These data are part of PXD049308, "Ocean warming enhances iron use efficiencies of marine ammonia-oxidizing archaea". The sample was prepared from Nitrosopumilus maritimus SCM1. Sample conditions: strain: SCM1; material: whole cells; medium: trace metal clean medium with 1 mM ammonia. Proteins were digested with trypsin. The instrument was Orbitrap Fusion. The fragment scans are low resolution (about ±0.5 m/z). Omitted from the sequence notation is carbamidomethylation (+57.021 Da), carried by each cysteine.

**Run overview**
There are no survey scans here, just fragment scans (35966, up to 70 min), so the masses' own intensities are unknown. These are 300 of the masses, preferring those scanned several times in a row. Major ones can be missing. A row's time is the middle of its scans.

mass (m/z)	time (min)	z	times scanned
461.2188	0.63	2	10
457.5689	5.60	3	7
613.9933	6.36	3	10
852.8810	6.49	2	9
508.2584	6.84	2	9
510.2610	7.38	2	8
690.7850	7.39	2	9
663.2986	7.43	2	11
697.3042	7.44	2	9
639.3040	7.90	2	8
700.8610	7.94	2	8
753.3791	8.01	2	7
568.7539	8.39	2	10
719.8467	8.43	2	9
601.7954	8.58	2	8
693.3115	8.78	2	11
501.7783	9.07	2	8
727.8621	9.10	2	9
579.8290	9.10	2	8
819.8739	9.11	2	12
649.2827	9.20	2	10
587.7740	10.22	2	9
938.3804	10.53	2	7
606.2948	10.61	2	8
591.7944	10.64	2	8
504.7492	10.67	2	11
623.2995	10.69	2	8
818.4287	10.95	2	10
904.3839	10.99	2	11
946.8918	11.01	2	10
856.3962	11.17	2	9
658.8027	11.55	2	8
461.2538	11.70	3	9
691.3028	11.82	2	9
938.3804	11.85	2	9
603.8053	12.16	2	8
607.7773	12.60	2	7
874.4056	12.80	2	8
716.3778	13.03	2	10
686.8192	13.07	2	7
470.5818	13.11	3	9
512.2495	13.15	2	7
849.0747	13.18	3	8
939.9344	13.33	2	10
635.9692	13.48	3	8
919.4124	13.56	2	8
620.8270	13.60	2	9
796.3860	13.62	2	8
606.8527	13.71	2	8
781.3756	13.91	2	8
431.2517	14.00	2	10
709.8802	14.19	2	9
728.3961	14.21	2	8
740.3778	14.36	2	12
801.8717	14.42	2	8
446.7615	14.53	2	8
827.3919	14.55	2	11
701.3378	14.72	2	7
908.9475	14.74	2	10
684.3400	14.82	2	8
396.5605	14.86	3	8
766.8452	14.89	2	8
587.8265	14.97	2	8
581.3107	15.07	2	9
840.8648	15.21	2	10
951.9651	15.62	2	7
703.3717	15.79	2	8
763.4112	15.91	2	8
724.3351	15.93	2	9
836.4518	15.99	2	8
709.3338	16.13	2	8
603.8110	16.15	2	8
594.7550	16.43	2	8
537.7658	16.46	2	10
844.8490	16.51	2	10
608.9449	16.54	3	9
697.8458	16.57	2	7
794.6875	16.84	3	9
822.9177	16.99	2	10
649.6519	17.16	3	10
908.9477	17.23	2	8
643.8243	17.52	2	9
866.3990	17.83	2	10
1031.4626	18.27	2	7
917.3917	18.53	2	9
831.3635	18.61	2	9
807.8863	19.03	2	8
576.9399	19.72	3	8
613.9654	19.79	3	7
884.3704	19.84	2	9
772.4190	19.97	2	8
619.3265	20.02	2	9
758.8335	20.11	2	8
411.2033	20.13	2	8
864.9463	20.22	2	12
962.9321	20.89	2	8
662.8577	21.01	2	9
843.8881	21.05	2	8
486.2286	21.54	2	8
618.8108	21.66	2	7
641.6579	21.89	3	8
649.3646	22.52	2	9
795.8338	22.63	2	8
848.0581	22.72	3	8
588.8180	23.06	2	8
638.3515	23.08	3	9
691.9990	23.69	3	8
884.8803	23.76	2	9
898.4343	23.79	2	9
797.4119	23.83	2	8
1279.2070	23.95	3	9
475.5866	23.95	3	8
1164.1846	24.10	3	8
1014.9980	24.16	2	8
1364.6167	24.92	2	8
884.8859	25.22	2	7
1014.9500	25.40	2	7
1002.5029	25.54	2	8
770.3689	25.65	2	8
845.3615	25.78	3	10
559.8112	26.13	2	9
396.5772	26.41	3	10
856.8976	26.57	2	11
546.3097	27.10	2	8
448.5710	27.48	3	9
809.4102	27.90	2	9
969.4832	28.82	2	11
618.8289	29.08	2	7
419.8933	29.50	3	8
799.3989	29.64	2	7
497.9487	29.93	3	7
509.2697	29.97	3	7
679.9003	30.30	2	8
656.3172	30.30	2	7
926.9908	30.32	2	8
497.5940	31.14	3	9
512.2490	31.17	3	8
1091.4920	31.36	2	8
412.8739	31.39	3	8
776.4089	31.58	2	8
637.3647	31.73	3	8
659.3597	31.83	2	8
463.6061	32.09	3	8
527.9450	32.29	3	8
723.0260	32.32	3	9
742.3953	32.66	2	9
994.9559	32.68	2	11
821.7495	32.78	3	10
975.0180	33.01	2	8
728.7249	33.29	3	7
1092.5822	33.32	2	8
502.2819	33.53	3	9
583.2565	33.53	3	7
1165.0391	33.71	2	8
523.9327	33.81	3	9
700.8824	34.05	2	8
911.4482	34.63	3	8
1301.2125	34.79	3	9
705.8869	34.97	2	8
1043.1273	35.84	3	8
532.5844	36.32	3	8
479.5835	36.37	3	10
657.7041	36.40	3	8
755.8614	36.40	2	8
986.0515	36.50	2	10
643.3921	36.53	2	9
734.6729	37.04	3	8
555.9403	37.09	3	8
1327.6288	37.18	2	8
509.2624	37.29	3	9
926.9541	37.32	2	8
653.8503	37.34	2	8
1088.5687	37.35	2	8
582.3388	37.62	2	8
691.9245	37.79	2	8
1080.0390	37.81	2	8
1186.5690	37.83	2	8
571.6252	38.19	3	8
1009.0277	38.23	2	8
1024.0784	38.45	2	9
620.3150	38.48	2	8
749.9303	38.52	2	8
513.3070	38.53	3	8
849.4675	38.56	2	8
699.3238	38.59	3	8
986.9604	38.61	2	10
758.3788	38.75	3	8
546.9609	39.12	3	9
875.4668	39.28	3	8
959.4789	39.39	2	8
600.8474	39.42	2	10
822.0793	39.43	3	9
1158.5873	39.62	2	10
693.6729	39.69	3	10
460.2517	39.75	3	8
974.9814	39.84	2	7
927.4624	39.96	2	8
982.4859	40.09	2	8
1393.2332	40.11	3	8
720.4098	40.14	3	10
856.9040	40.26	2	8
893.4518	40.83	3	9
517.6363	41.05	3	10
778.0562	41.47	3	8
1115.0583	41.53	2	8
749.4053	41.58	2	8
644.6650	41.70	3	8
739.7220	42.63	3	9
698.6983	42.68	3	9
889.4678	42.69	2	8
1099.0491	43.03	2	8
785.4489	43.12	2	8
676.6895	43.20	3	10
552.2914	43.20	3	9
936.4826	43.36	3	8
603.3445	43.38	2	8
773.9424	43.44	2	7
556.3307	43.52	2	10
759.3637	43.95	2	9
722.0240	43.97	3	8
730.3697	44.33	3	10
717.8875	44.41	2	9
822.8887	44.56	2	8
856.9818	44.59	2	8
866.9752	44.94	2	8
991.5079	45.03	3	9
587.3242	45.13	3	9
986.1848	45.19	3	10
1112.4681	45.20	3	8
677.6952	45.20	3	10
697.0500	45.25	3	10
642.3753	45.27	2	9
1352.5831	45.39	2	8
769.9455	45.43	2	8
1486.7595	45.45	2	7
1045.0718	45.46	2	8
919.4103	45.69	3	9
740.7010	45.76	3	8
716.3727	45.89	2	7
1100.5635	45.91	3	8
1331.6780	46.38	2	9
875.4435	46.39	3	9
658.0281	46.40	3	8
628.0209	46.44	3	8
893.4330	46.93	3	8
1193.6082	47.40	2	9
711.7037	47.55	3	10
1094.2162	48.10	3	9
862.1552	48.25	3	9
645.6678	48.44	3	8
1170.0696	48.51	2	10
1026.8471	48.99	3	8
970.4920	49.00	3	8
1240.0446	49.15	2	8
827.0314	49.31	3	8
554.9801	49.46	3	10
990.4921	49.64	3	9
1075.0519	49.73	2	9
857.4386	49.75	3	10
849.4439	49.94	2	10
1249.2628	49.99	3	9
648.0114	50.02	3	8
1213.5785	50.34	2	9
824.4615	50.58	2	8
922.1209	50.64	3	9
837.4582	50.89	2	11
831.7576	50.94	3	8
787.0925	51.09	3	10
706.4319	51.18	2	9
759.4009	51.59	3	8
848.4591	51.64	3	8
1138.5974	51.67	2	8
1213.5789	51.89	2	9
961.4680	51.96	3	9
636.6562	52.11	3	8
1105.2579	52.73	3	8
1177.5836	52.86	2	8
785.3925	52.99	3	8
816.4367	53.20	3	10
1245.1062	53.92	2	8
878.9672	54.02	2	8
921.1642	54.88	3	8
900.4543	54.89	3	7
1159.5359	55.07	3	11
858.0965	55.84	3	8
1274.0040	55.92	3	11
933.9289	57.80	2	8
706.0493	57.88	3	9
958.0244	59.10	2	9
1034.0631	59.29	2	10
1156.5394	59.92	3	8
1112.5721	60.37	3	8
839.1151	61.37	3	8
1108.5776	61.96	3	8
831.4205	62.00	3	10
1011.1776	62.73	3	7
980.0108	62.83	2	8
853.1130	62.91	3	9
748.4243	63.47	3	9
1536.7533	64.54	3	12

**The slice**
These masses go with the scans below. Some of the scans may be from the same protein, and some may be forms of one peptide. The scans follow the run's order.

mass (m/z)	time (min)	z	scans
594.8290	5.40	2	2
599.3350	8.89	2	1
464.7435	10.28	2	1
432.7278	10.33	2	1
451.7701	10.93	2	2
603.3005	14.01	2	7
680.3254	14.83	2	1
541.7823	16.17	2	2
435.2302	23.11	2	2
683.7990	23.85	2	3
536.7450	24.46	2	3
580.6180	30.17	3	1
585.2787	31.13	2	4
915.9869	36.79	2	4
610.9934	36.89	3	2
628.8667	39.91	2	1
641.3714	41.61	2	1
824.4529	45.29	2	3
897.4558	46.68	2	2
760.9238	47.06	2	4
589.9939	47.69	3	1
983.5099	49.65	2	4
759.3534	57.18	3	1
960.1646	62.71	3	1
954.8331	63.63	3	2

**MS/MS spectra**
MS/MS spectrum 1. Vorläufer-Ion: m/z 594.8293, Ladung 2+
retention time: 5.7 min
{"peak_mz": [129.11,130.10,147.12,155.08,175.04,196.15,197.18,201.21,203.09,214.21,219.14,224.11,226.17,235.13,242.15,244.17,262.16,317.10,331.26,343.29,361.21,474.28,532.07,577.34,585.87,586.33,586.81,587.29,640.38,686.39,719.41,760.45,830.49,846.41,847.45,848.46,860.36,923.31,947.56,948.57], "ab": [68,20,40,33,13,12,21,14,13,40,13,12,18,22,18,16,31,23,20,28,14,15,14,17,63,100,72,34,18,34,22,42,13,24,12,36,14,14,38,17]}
First choice: QIVETEKVDK 99%
Annotated peaks:
129.11: y1-H2O
147.12: y1
214.21: a2
224.11: b2-H2O
242.15: b2
244.17: y2-H2O
262.16: y2
343.29: y3-H2O
361.21: y3
474.28: y8++
585.87: prec-H2O++
586.81: prec-NH3++
719.41: y6
830.49: y7-H2O
848.46: y7
947.56: y8
948.57: y8 M+1

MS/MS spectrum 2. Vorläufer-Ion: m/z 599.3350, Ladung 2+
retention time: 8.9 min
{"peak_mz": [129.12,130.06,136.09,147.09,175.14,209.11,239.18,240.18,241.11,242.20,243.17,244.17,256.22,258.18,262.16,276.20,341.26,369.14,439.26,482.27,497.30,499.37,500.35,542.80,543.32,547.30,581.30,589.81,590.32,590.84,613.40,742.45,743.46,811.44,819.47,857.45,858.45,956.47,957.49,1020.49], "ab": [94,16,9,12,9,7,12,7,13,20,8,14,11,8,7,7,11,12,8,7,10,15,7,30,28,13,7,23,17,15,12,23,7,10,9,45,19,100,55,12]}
First choice: IKVDENPNIR 99%
Annotated peaks:
175.14: y1
242.20: b2
341.26: b3
439.26: b4-NH3
482.27: y4-NH3
499.37: y4
542.80: y9++
590.32: prec-H2O++
613.40: y5
742.45: y6
743.46: y6 M+1
857.45: y7
858.45: y7 M+1
956.47: y8
957.49: y8 M+1

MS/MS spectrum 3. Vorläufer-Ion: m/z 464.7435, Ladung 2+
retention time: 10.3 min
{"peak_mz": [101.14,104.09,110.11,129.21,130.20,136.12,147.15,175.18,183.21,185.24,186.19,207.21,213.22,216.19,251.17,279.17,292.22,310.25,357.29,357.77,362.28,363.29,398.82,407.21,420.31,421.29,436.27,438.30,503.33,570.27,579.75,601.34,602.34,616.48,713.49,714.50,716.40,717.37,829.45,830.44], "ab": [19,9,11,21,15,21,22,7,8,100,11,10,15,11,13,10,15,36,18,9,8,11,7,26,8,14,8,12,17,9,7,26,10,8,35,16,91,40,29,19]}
First choice: VIDYQYK 99%
Annotated peaks:
129.21: y1-H2O
136.12: immonium Y
147.15: y1
185.24: a2
213.22: b2
292.22: y2-H2O
310.25: y2
420.31: y3-H2O
421.29: y3-NH3
438.30: y3
601.34: y4
716.40: y5
717.37: y5 M+1
829.45: y6
830.44: y6 M+1

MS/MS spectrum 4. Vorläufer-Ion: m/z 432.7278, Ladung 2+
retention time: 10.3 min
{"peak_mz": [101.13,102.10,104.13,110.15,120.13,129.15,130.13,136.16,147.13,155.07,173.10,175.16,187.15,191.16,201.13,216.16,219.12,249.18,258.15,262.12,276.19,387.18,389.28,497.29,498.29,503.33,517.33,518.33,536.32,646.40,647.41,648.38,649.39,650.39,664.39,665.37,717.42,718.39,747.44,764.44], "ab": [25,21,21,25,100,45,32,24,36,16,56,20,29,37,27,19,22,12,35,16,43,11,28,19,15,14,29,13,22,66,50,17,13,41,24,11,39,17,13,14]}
First choice: AEQFLEK 99%
Annotated peaks:
120.13: immonium F
129.15: y1-H2O
147.13: y1
173.10: a2
201.13: b2
258.15: y2-H2O
276.19: y2
389.28: y3
536.32: y4
664.39: y5
665.37: y5 M+1

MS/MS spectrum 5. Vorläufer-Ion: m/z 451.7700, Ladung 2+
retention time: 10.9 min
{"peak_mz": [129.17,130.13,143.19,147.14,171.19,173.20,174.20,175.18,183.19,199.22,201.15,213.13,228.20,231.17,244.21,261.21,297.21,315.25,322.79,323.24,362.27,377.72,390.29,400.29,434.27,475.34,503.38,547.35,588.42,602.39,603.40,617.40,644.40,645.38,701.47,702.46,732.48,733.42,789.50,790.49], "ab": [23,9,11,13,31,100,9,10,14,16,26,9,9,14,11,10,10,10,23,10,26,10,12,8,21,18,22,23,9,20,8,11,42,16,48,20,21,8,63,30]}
First choice: LGGSIITNK 99%
Annotated peaks:
129.17: y1-H2O
143.19: a2
147.14: y1
171.19: b2
228.20: b3
244.21: y2-NH3
261.21: y2
297.21: b4-H2O
315.25: b4
362.27: y3
400.29: a5
475.34: y4
588.42: y5
732.48: y7
733.42: y7 M+1
789.50: y8
790.49: y8 M+1

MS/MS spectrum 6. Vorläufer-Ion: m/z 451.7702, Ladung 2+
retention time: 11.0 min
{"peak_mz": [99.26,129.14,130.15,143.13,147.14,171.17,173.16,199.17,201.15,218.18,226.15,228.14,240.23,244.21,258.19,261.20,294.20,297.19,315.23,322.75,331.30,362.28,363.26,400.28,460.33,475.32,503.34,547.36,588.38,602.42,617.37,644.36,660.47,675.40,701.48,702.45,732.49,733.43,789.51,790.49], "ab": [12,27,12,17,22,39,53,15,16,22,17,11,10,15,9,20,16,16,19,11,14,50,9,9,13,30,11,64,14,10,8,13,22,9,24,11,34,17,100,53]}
The same precursor as scan 5 and at about the same time. Recurring here: that scan's b4, y1, y2, y3, y4, y5, y7 and y8.
First choice: LGGSIITNK 99%
Annotated peaks:
129.14: y1-H2O
143.13: a2
147.14: y1
171.17: b2
228.14: b3
244.21: y2-NH3
261.20: y2
297.19: b4-H2O
315.23: b4
362.28: y3
363.26: y3 M+1
400.28: a5
475.32: y4
588.38: y5
675.40: y6
732.49: y7
733.43: y7 M+1
789.51: y8
790.49: y8 M+1

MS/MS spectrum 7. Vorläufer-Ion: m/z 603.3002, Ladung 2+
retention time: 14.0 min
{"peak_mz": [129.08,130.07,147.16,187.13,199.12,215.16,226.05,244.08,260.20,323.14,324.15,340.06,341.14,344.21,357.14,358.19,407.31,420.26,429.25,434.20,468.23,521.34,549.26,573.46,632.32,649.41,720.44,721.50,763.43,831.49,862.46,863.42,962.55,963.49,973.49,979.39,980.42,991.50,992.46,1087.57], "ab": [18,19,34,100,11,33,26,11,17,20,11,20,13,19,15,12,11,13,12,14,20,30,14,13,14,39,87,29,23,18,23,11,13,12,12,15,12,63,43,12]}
First choice: ENNQAQNFLK 99%
Annotated peaks:
129.08: y1-H2O
130.07: y1-NH3
147.16: y1
226.05: b2-H2O
244.08: b2
260.20: y2
340.06: b3-H2O
358.19: b3
407.31: y3
468.23: b4-H2O
521.34: y4
649.41: y5
720.44: y6
721.50: y6 M+1
831.49: y7-NH3
962.55: y8

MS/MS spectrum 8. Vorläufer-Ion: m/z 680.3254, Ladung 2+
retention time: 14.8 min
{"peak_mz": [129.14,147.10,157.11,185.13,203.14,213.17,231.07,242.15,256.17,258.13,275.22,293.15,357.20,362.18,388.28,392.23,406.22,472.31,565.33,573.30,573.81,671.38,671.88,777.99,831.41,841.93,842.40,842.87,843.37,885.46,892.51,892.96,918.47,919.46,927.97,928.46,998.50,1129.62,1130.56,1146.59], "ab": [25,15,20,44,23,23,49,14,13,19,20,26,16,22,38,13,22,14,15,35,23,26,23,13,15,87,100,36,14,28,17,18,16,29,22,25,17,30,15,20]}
First choice: TEMIENHLNMK 99%
Annotated peaks:
129.14: y1-H2O
147.10: y1
203.14: a2
213.17: b2-H2O
231.07: b2
362.18: b3
392.23: y3
565.33: y9++
671.38: prec-H2O++
885.46: y7
998.50: y8
1129.62: y9
1130.56: y9 M+1

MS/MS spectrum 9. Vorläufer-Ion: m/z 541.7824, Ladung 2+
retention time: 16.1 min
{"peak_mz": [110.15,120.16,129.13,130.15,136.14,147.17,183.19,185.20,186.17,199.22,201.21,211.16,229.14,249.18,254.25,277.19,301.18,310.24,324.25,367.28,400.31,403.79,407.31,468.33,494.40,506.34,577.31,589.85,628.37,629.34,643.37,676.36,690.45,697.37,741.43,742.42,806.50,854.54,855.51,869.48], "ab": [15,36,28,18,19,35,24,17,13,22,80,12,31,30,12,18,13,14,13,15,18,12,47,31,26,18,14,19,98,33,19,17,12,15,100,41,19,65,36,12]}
First choice: EVIICTGYK 99%
Annotated peaks:
129.13: y1-H2O
136.14: immonium Y
147.17: y1
201.21: a2
211.16: b2-H2O
229.14: b2
310.24: y2
324.25: b3-H2O
367.28: y3
468.33: y4
628.37: y5
629.34: y5 M+1
741.43: y6
742.42: y6 M+1
854.54: y7
855.51: y7 M+1

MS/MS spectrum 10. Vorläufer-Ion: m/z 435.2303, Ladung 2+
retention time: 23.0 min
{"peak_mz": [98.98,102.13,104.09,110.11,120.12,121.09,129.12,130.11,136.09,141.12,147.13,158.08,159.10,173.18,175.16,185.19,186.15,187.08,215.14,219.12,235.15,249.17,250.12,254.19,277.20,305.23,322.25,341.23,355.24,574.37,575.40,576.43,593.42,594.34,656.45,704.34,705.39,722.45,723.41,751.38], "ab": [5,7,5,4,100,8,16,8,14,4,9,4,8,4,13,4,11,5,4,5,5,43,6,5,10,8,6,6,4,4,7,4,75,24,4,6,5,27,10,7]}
First choice: FEGTLFR 99%
Annotated peaks:
158.08: y1-NH3
175.16: y1
249.17: a2
277.20: b2
305.23: y2-NH3
322.25: y2
575.40: y5-H2O
593.42: y5
594.34: y5 M+1
704.34: y6-H2O
722.45: y6
723.41: y6 M+1

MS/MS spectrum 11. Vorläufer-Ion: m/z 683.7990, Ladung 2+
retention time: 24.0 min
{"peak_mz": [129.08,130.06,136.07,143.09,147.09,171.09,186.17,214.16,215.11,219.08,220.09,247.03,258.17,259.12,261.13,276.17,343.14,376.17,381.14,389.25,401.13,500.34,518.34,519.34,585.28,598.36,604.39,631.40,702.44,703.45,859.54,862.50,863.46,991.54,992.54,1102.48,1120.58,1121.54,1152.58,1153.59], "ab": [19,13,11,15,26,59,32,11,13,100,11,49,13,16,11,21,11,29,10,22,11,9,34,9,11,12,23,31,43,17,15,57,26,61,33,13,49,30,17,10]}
First choice: DMEECALEIEK 99%
Annotated peaks:
129.08: y1-H2O
147.09: y1
219.08: a2
247.03: b2
258.17: y2-H2O
259.12: y2-NH3
276.17: y2
376.17: b3
389.25: y3
500.34: y4-H2O
518.34: y4
519.34: y4 M+1
631.40: y5
702.44: y6
703.45: y6 M+1
862.50: y7
863.46: y7 M+1
991.54: y8
992.54: y8 M+1
1102.48: y9-H2O
1120.58: y9
1121.54: y9 M+1

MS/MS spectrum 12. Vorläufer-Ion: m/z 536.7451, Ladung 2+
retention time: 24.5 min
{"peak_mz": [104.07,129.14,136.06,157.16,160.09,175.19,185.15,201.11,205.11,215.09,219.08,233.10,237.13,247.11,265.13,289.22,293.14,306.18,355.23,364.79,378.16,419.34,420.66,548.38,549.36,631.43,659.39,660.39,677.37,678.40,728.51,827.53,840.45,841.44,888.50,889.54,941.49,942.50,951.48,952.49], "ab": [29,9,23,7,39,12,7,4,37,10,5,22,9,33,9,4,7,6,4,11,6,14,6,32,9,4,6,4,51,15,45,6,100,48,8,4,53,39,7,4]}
First choice: MTYEELMR 99%
Annotated peaks:
136.06: immonium Y
157.16: y1-H2O
175.19: y1
205.11: a2
215.09: b2-H2O
233.10: b2
289.22: y2-NH3
306.18: y2
378.16: b3-H2O
419.34: y3
420.66: y6++
548.38: y4
549.36: y4 M+1
659.39: y5-H2O
677.37: y5
678.40: y5 M+1
840.45: y6
841.44: y6 M+1
941.49: y7
942.50: y7 M+1

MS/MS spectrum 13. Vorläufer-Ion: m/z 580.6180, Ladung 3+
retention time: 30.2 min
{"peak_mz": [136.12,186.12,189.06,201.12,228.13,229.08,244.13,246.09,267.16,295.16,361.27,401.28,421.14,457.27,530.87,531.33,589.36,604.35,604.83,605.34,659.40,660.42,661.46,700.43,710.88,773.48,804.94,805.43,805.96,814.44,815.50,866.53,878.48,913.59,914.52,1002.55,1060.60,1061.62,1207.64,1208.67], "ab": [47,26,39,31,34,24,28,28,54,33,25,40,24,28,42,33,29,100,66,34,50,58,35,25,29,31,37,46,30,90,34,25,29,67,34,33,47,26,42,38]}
First choice: MGMNVFFVNGNKPER 99%
Annotated peaks:
189.06: b2
201.12: y3++
401.28: y3
457.27: y8++
530.87: y9++
604.35: y10++
700.43: y6
710.88: y12++
804.94: y14++
814.44: y7
815.50: y7 M+1
913.59: y8
914.52: y8 M+1
1060.60: y9
1061.62: y9 M+1
1207.64: y10
1208.67: y10 M+1

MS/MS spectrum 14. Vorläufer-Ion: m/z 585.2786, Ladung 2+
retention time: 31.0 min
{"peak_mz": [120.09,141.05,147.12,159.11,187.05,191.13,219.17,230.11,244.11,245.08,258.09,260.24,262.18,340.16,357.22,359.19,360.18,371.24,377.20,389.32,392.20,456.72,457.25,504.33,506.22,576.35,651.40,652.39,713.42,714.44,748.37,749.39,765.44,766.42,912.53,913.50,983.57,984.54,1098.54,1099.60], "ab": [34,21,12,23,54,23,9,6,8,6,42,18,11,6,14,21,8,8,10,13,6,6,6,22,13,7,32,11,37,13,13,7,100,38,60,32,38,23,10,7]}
First choice: ADAFNFDELK 99%
Annotated peaks:
120.09: immonium F
147.12: y1
159.11: a2
187.05: b2
230.11: a3
258.09: b3
260.24: y2
371.24: y3-H2O
377.20: a4
389.32: y3
456.72: y7++
504.33: y4
576.35: prec-H2O++
651.40: y5
652.39: y5 M+1
748.37: y6-NH3
749.39: y6-NH3 M+1
765.44: y6
766.42: y6 M+1
912.53: y7
913.50: y7 M+1
983.57: y8
984.54: y8 M+1
1098.54: y9
1099.60: y9 M+1

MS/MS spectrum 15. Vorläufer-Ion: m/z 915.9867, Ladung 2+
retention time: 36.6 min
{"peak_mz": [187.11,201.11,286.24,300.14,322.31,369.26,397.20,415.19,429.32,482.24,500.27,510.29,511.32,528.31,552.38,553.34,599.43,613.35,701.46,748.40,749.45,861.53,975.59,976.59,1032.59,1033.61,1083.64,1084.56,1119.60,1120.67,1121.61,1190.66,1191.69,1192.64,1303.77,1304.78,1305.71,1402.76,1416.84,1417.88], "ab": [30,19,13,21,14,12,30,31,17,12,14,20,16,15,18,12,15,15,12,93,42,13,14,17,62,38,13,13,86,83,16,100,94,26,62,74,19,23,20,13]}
First choice: EVGEILASGNIPVTEFR 99%
Annotated peaks:
201.11: a2
286.24: b3
322.31: y2
397.20: b4-H2O
415.19: b4
500.27: a5
510.29: b5-H2O
528.31: b5
552.38: y4
613.35: a6
748.40: y6
749.45: y6 M+1
861.53: y7
975.59: y8
1032.59: y9
1033.61: y9 M+1
1083.64: b11
1119.60: y10
1190.66: y11
1191.69: y11 M+1
1303.77: y12
1416.84: y13
1417.88: y13 M+1

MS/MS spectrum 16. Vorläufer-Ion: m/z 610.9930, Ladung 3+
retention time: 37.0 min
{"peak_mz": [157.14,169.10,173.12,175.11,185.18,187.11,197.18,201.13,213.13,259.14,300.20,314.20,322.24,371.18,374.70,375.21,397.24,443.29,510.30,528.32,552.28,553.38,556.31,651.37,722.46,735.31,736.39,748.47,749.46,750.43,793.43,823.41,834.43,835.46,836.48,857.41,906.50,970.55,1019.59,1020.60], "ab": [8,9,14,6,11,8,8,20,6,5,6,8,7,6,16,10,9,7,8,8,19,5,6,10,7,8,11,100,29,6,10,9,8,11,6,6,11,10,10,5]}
The same neutral mass as scan 15, at another charge and at about the same time. Shared peaks include that scan's b5, y2, y4 and y6.
First choice: EVGEILASGNIPVTEFR 90%
Annotated peaks:
157.14: y1-H2O
175.11: y1
201.13: a2
322.24: y2
374.70: y6++
397.24: b4-H2O
510.30: b5-H2O
528.32: b5
552.28: y4
553.38: y4 M+1
651.37: y5
748.47: y6
749.46: y6 M+1
970.55: b10

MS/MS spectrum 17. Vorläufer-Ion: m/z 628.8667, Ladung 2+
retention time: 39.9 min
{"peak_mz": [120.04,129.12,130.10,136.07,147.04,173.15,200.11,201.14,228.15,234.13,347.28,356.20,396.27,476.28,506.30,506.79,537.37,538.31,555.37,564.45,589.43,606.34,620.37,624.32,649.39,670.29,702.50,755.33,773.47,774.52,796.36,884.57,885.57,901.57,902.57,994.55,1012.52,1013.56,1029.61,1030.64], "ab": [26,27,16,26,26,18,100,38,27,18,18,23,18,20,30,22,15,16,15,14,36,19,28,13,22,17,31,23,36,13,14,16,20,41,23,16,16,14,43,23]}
First choice: NLQQALLELSK 99%
Annotated peaks:
129.12: y1-H2O
147.04: y1
200.11: a2
228.15: b2
234.13: y2
347.28: y3
356.20: b3
476.28: y4
537.37: b5-H2O
538.31: b5-NH3
555.37: b5
589.43: y5
702.50: y6
773.47: y7
774.52: y7 M+1
901.57: y8
902.57: y8 M+1
1029.61: y9
1030.64: y9 M+1

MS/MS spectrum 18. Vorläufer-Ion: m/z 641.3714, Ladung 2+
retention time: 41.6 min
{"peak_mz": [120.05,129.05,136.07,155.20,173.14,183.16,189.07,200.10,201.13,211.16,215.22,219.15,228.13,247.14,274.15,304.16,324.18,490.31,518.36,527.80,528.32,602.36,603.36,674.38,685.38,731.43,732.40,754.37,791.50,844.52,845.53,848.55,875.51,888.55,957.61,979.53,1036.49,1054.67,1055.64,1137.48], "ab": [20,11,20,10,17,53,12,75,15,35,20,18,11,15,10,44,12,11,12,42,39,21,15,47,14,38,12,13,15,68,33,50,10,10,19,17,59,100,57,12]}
First choice: NIPIIEWQIR 99%
Annotated peaks:
200.10: a2
211.16: b2-NH3
228.13: b2
527.80: y8++
602.36: y4
731.43: y5
732.40: y5 M+1
844.52: y6
845.53: y6 M+1
848.55: b7-H2O
957.61: y7
1054.67: y8
1055.64: y8 M+1

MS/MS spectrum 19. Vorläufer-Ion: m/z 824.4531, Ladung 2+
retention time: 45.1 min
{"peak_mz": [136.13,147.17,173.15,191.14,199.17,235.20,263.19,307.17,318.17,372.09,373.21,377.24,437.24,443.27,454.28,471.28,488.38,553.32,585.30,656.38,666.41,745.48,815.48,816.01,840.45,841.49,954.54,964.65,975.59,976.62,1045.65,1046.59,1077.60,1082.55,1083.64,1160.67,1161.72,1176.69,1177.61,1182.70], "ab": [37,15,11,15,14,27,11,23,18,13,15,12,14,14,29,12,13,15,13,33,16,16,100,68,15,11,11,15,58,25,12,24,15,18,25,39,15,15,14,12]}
First choice: QPYVNAPLVLVFCK 99%
Annotated peaks:
136.13: immonium Y
147.17: y1
307.17: y2
372.09: b3-NH3
437.24: y3-NH3
454.28: y3
471.28: b4-NH3
488.38: b4 or y8++
553.32: y4
585.30: b5-NH3
656.38: b6-NH3
666.41: y5
815.48: prec-H2O++
954.54: a9
964.65: b9-H2O
975.59: y8
976.62: y8 M+1
1046.59: y9
1077.60: b10-H2O
1160.67: y10
1161.72: y10 M+1
1176.69: b11-H2O
1177.61: b11-H2O M+1

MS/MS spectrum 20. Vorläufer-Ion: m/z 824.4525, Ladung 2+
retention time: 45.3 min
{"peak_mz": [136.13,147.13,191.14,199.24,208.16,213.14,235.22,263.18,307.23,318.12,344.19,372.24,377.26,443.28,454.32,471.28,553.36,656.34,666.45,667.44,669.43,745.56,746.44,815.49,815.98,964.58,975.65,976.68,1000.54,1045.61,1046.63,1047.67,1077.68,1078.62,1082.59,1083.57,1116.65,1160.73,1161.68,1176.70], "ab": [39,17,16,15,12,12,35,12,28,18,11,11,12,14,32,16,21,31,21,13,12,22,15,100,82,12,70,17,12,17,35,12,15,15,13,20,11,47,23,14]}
Same precursor as scan 19 and at about the same time. The peaks in common include that scan's y1, y2, y3, y4, y5, y8, y9 and y10.
First choice: QPYVNAPLVLVFCK 99%
Annotated peaks:
136.13: immonium Y
147.13: y1
208.16: b2-H2O
307.23: y2
372.24: b3-NH3
454.32: y3
471.28: b4-NH3
553.36: y4
656.34: b6-NH3
666.45: y5
815.49: prec-H2O++
964.58: b9-H2O
975.65: y8
976.68: y8 M+1
1046.63: y9
1047.67: y9 M+1
1077.68: b10-H2O
1160.73: y10
1161.68: y10 M+1
1176.70: b11-H2O

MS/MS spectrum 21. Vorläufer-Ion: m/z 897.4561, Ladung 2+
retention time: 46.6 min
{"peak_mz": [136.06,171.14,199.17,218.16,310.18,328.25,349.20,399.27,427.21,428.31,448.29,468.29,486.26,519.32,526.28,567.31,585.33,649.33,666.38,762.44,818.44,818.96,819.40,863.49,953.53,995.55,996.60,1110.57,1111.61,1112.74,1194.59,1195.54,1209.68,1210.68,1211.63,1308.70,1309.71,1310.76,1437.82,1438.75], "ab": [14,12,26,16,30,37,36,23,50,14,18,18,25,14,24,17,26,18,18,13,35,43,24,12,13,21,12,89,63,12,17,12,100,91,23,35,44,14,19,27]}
First choice: ASPTEVVDTDLFAVMAK 99%
Annotated peaks:
218.16: y2
349.20: y3
448.29: y4
468.29: b5-H2O
486.26: b5
519.32: y5
567.31: b6-H2O
585.33: b6
649.33: y6-NH3
666.38: y6 or b7-H2O
762.44: y7-NH3
818.44: y15++
995.55: y9
996.60: y9 M+1
1110.57: y10
1111.61: y10 M+1
1209.68: y11
1210.68: y11 M+1
1308.70: y12
1437.82: y13

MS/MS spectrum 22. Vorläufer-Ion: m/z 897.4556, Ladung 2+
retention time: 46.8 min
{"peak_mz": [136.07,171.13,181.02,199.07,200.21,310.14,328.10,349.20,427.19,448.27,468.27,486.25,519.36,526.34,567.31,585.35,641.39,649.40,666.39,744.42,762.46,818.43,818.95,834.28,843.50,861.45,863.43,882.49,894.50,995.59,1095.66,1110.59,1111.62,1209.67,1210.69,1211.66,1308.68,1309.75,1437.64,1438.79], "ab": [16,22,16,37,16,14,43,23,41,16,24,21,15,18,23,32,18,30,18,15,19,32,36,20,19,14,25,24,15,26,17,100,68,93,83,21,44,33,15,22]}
Same precursor as scan 21 and at about the same time. The peaks in common include that scan's y4, y5, y9, y10, y11, y12, y13 and y15++.
First choice: ASPTEVVDTDLFAVMAK 99%
Annotated peaks:
349.20: y3
448.27: y4
468.27: b5-H2O
486.25: b5
519.36: y5
567.31: b6-H2O
585.35: b6
649.40: y6-NH3
666.39: y6 or b7-H2O
762.46: y7-NH3
818.43: y15++
882.49: b9-H2O
894.50: y8
995.59: y9
1110.59: y10
1111.62: y10 M+1
1209.67: y11
1210.69: y11 M+1
1308.68: y12
1309.75: y12 M+1
1437.64: y13

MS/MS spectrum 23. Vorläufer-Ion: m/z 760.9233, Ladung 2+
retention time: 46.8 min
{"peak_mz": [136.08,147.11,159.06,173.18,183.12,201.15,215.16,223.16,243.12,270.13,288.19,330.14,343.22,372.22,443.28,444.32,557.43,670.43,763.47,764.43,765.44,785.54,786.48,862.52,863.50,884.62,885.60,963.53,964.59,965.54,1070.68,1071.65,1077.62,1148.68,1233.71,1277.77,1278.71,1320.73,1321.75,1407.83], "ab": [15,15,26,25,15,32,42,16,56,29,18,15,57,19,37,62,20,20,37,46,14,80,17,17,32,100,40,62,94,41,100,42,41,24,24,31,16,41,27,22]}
First choice: LSSYWVDLITPVK 99%
Annotated peaks:
136.08: immonium Y
147.11: y1
159.06: immonium W
173.18: a2
183.12: b2-H2O
201.15: b2
270.13: b3-H2O
288.19: b3
343.22: y3
443.28: y8++
444.32: y4
557.43: y5
670.43: y6
785.54: y7
786.48: y7 M+1
884.62: y8
885.60: y8 M+1
964.59: b8
965.54: b8 M+1
1070.68: y9
1071.65: y9 M+1
1077.62: b9
1233.71: y10
1320.73: y11
1321.75: y11 M+1
1407.83: y12

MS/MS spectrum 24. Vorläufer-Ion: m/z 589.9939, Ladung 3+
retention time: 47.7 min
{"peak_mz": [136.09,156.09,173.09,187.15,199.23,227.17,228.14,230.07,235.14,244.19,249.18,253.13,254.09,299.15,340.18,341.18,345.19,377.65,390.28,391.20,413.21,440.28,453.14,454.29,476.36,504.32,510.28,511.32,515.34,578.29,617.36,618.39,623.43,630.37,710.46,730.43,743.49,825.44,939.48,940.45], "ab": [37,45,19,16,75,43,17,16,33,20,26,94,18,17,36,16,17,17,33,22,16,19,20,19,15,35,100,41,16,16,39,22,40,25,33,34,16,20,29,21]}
First choice: IIYLGGLVNDSLGLSPH 99%
Annotated peaks:
136.09: immonium Y
156.09: y1
199.23: a2
227.17: b2
235.14: y2-H2O
253.13: y2
340.18: y3
390.28: b3
413.21: y8++
453.14: y4
510.28: y5
511.32: y5 M+1
617.36: b6
623.43: y6
710.46: y7
730.43: b7
825.44: y8
939.48: y9
940.45: y9 M+1

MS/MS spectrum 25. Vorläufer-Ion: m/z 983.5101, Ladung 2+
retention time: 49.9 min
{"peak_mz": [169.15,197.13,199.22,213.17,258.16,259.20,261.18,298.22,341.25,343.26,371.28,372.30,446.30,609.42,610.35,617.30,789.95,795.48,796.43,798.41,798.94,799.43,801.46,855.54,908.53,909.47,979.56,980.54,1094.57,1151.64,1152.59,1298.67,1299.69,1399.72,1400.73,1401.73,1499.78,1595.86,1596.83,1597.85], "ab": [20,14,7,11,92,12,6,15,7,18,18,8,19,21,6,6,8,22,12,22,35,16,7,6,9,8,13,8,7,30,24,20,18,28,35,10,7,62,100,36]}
First choice: SGLIPVTFGDALWYGQNK 99%
Annotated peaks:
258.16: b3
261.18: y2
343.26: a4
371.28: b4
446.30: y4
609.42: y5
610.35: y5 M+1
795.48: y6
796.43: y6 M+1
798.41: y14++
908.53: y7
979.56: y8
980.54: y8 M+1
1094.57: y9
1151.64: y10
1152.59: y10 M+1
1298.67: y11
1299.69: y11 M+1
1399.72: y12
1595.86: y14

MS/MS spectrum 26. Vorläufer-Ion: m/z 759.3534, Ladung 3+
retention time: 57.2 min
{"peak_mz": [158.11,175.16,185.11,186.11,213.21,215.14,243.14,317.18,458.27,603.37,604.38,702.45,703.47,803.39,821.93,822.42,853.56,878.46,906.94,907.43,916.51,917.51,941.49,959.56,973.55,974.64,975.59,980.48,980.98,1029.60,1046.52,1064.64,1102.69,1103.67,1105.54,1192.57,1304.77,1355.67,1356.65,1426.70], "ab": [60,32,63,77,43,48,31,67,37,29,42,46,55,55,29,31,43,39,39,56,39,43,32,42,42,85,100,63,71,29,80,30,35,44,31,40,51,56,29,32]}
First choice: NAMFGIDTAYYLLHSMEGDK 99%
Annotated peaks:
158.11: a2
186.11: b2
317.18: b3
803.39: y7
821.93: y14++
878.46: y15++
907.43: y16++
916.51: y8
980.48: y17++
1029.60: y9
1192.57: y10
1355.67: y11
1356.65: y11 M+1
1426.70: y12

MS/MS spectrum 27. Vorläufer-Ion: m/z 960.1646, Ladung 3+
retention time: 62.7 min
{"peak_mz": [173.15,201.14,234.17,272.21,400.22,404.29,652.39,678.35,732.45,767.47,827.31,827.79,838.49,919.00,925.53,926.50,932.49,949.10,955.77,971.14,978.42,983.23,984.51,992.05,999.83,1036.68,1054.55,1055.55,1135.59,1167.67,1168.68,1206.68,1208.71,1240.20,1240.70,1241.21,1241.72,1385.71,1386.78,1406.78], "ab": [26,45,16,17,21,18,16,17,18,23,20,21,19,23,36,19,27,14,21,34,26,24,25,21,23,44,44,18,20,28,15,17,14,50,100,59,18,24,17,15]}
First choice: SLAQPIAVDDVISYLAESLSKPETM[Oxidation]GK 60%; something unlisted 40%
Annotated peaks:
173.15: a2
201.14: b2
272.21: b3
400.22: b4
678.35: y6
827.31: y23+++
1036.68: b20++
1240.20: y23++
1406.78: y13

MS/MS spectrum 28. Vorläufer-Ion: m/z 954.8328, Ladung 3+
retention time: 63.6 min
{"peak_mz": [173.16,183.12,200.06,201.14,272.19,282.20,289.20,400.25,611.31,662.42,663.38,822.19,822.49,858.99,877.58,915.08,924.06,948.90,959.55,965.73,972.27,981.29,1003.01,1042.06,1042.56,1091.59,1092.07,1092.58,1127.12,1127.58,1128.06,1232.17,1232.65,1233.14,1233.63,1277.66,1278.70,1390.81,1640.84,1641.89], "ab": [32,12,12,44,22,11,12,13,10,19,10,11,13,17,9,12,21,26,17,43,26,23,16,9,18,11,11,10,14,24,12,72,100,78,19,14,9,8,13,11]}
First choice: SLAQPIAVDDVISYLAESLSKPETMGK 90%
Annotated peaks:
173.16: a2
183.12: b2-H2O
201.14: b2
272.19: b3
400.25: b4
662.42: y6
948.90: prec-H2O+++
1042.06: y19++
1091.59: y20++ or b11-H2O
1127.12: y21++
1232.17: y23++
1277.66: y12
1278.70: y12 M+1
1390.81: y13
1640.84: y15
1641.89: y15 M+1

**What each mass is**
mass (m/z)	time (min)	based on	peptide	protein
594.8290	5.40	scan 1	QIVETEKVDK	Nitroreductase (A9A2L4)
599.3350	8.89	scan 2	IKVDENPNIR	Nitroreductase (A9A2L4)
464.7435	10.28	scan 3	VIDYQYK	NAD-dependent epimerase/dehydratase (A9A3E1)
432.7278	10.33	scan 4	AEQFLEK	Uncharacterized protein (A9A5T5)
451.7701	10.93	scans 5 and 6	LGGSIITNK	Isopentenyl phosphate kinase (A9A426)
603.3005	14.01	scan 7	ENNQAQNFLK	NAD-dependent epimerase/dehydratase (A9A3E1)
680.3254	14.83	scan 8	TEMIENHLNMK	Nucleotidyl transferase (A9A5M8)
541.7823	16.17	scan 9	EVIICTGYK	Nucleotidyl transferase (A9A5M8)
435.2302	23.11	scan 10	FEGTLFR	Isopentenyl phosphate kinase (A9A426)
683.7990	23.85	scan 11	DMEECALEIEK	Nucleotidyl transferase (A9A5M8)
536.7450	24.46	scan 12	MTYEELMR	NAD-dependent epimerase/dehydratase (A9A3E1)
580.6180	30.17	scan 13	MGMNVFFVNGNKPER	Isopentenyl phosphate kinase (A9A426)
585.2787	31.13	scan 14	ADAFNFDELK	NAD-dependent epimerase/dehydratase (A9A3E1)
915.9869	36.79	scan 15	EVGEILASGNIPVTEFR	NAD-dependent epimerase/dehydratase (A9A3E1)
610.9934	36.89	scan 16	EVGEILASGNIPVTEFR	NAD-dependent epimerase/dehydratase (A9A3E1)
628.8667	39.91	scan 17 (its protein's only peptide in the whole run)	NLQQALLELSK	Transcription initiation factor IIB (A9A2J7) (rests on one peptide)
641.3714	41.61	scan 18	NIPIIEWQIR	Nucleotidyl transferase (A9A5M8)
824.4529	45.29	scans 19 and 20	QPYVNAPLVLVFCK	Nitroreductase (A9A2L4)
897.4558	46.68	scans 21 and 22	ASPTEVVDTDLFAVMAK	Nitroreductase (A9A2L4)
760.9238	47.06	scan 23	LSSYWVDLITPVK	NAD-dependent epimerase/dehydratase (A9A3E1)
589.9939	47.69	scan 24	IIYLGGLVNDSLGLSPH	NAD-dependent epimerase/dehydratase (A9A3E1)
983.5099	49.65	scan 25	SGLIPVTFGDALWYGQNK	Isopentenyl phosphate kinase (A9A426)
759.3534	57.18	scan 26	NAMFGIDTAYYLLHSMEGDK	NAD-dependent epimerase/dehydratase (A9A3E1)
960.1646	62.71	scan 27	SLAQPIAVDDVISYLAESLSKPETM[Oxidation]GK (uncertain)	NAD-dependent epimerase/dehydratase (A9A3E1), if the peptide is right
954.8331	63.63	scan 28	SLAQPIAVDDVISYLAESLSKPETMGK	NAD-dependent epimerase/dehydratase (A9A3E1)

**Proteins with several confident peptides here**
- Scans 1, 2, 19, 20, 21 and 22: 4 peptides of Nitroreductase (Nmar_1357, A9A2L4). These scans cover residues 18-27, 37-53, 63-72 and 110-123 of its 214 residues.
- Scans 3, 7, 12, 14, 15, 16, 23, 24, 26 and 28: 9 peptides of NAD-dependent epimerase/dehydratase (Nmar_0977, A9A3E1). These scans cover residues 61-90, 100-109, 119-135, 141-157, 190-216, 226-233, 255-267 and 449-455 of its 459 residues. Scan 27 may belong here too.
- Scans 5, 6, 10, 13 and 25: 4 peptides of Isopentenyl phosphate kinase (Nmar_0314, A9A426). These scans cover residues 6-14, 123-140, 215-229 and 239-245 of its 247 residues.
- Scans 8, 9, 11 and 18: 4 peptides of Nucleotidyl transferase (Nmar_0843, A9A5M8). These scans cover residues 30-39, 48-67 and 209-219 of its 222 residues.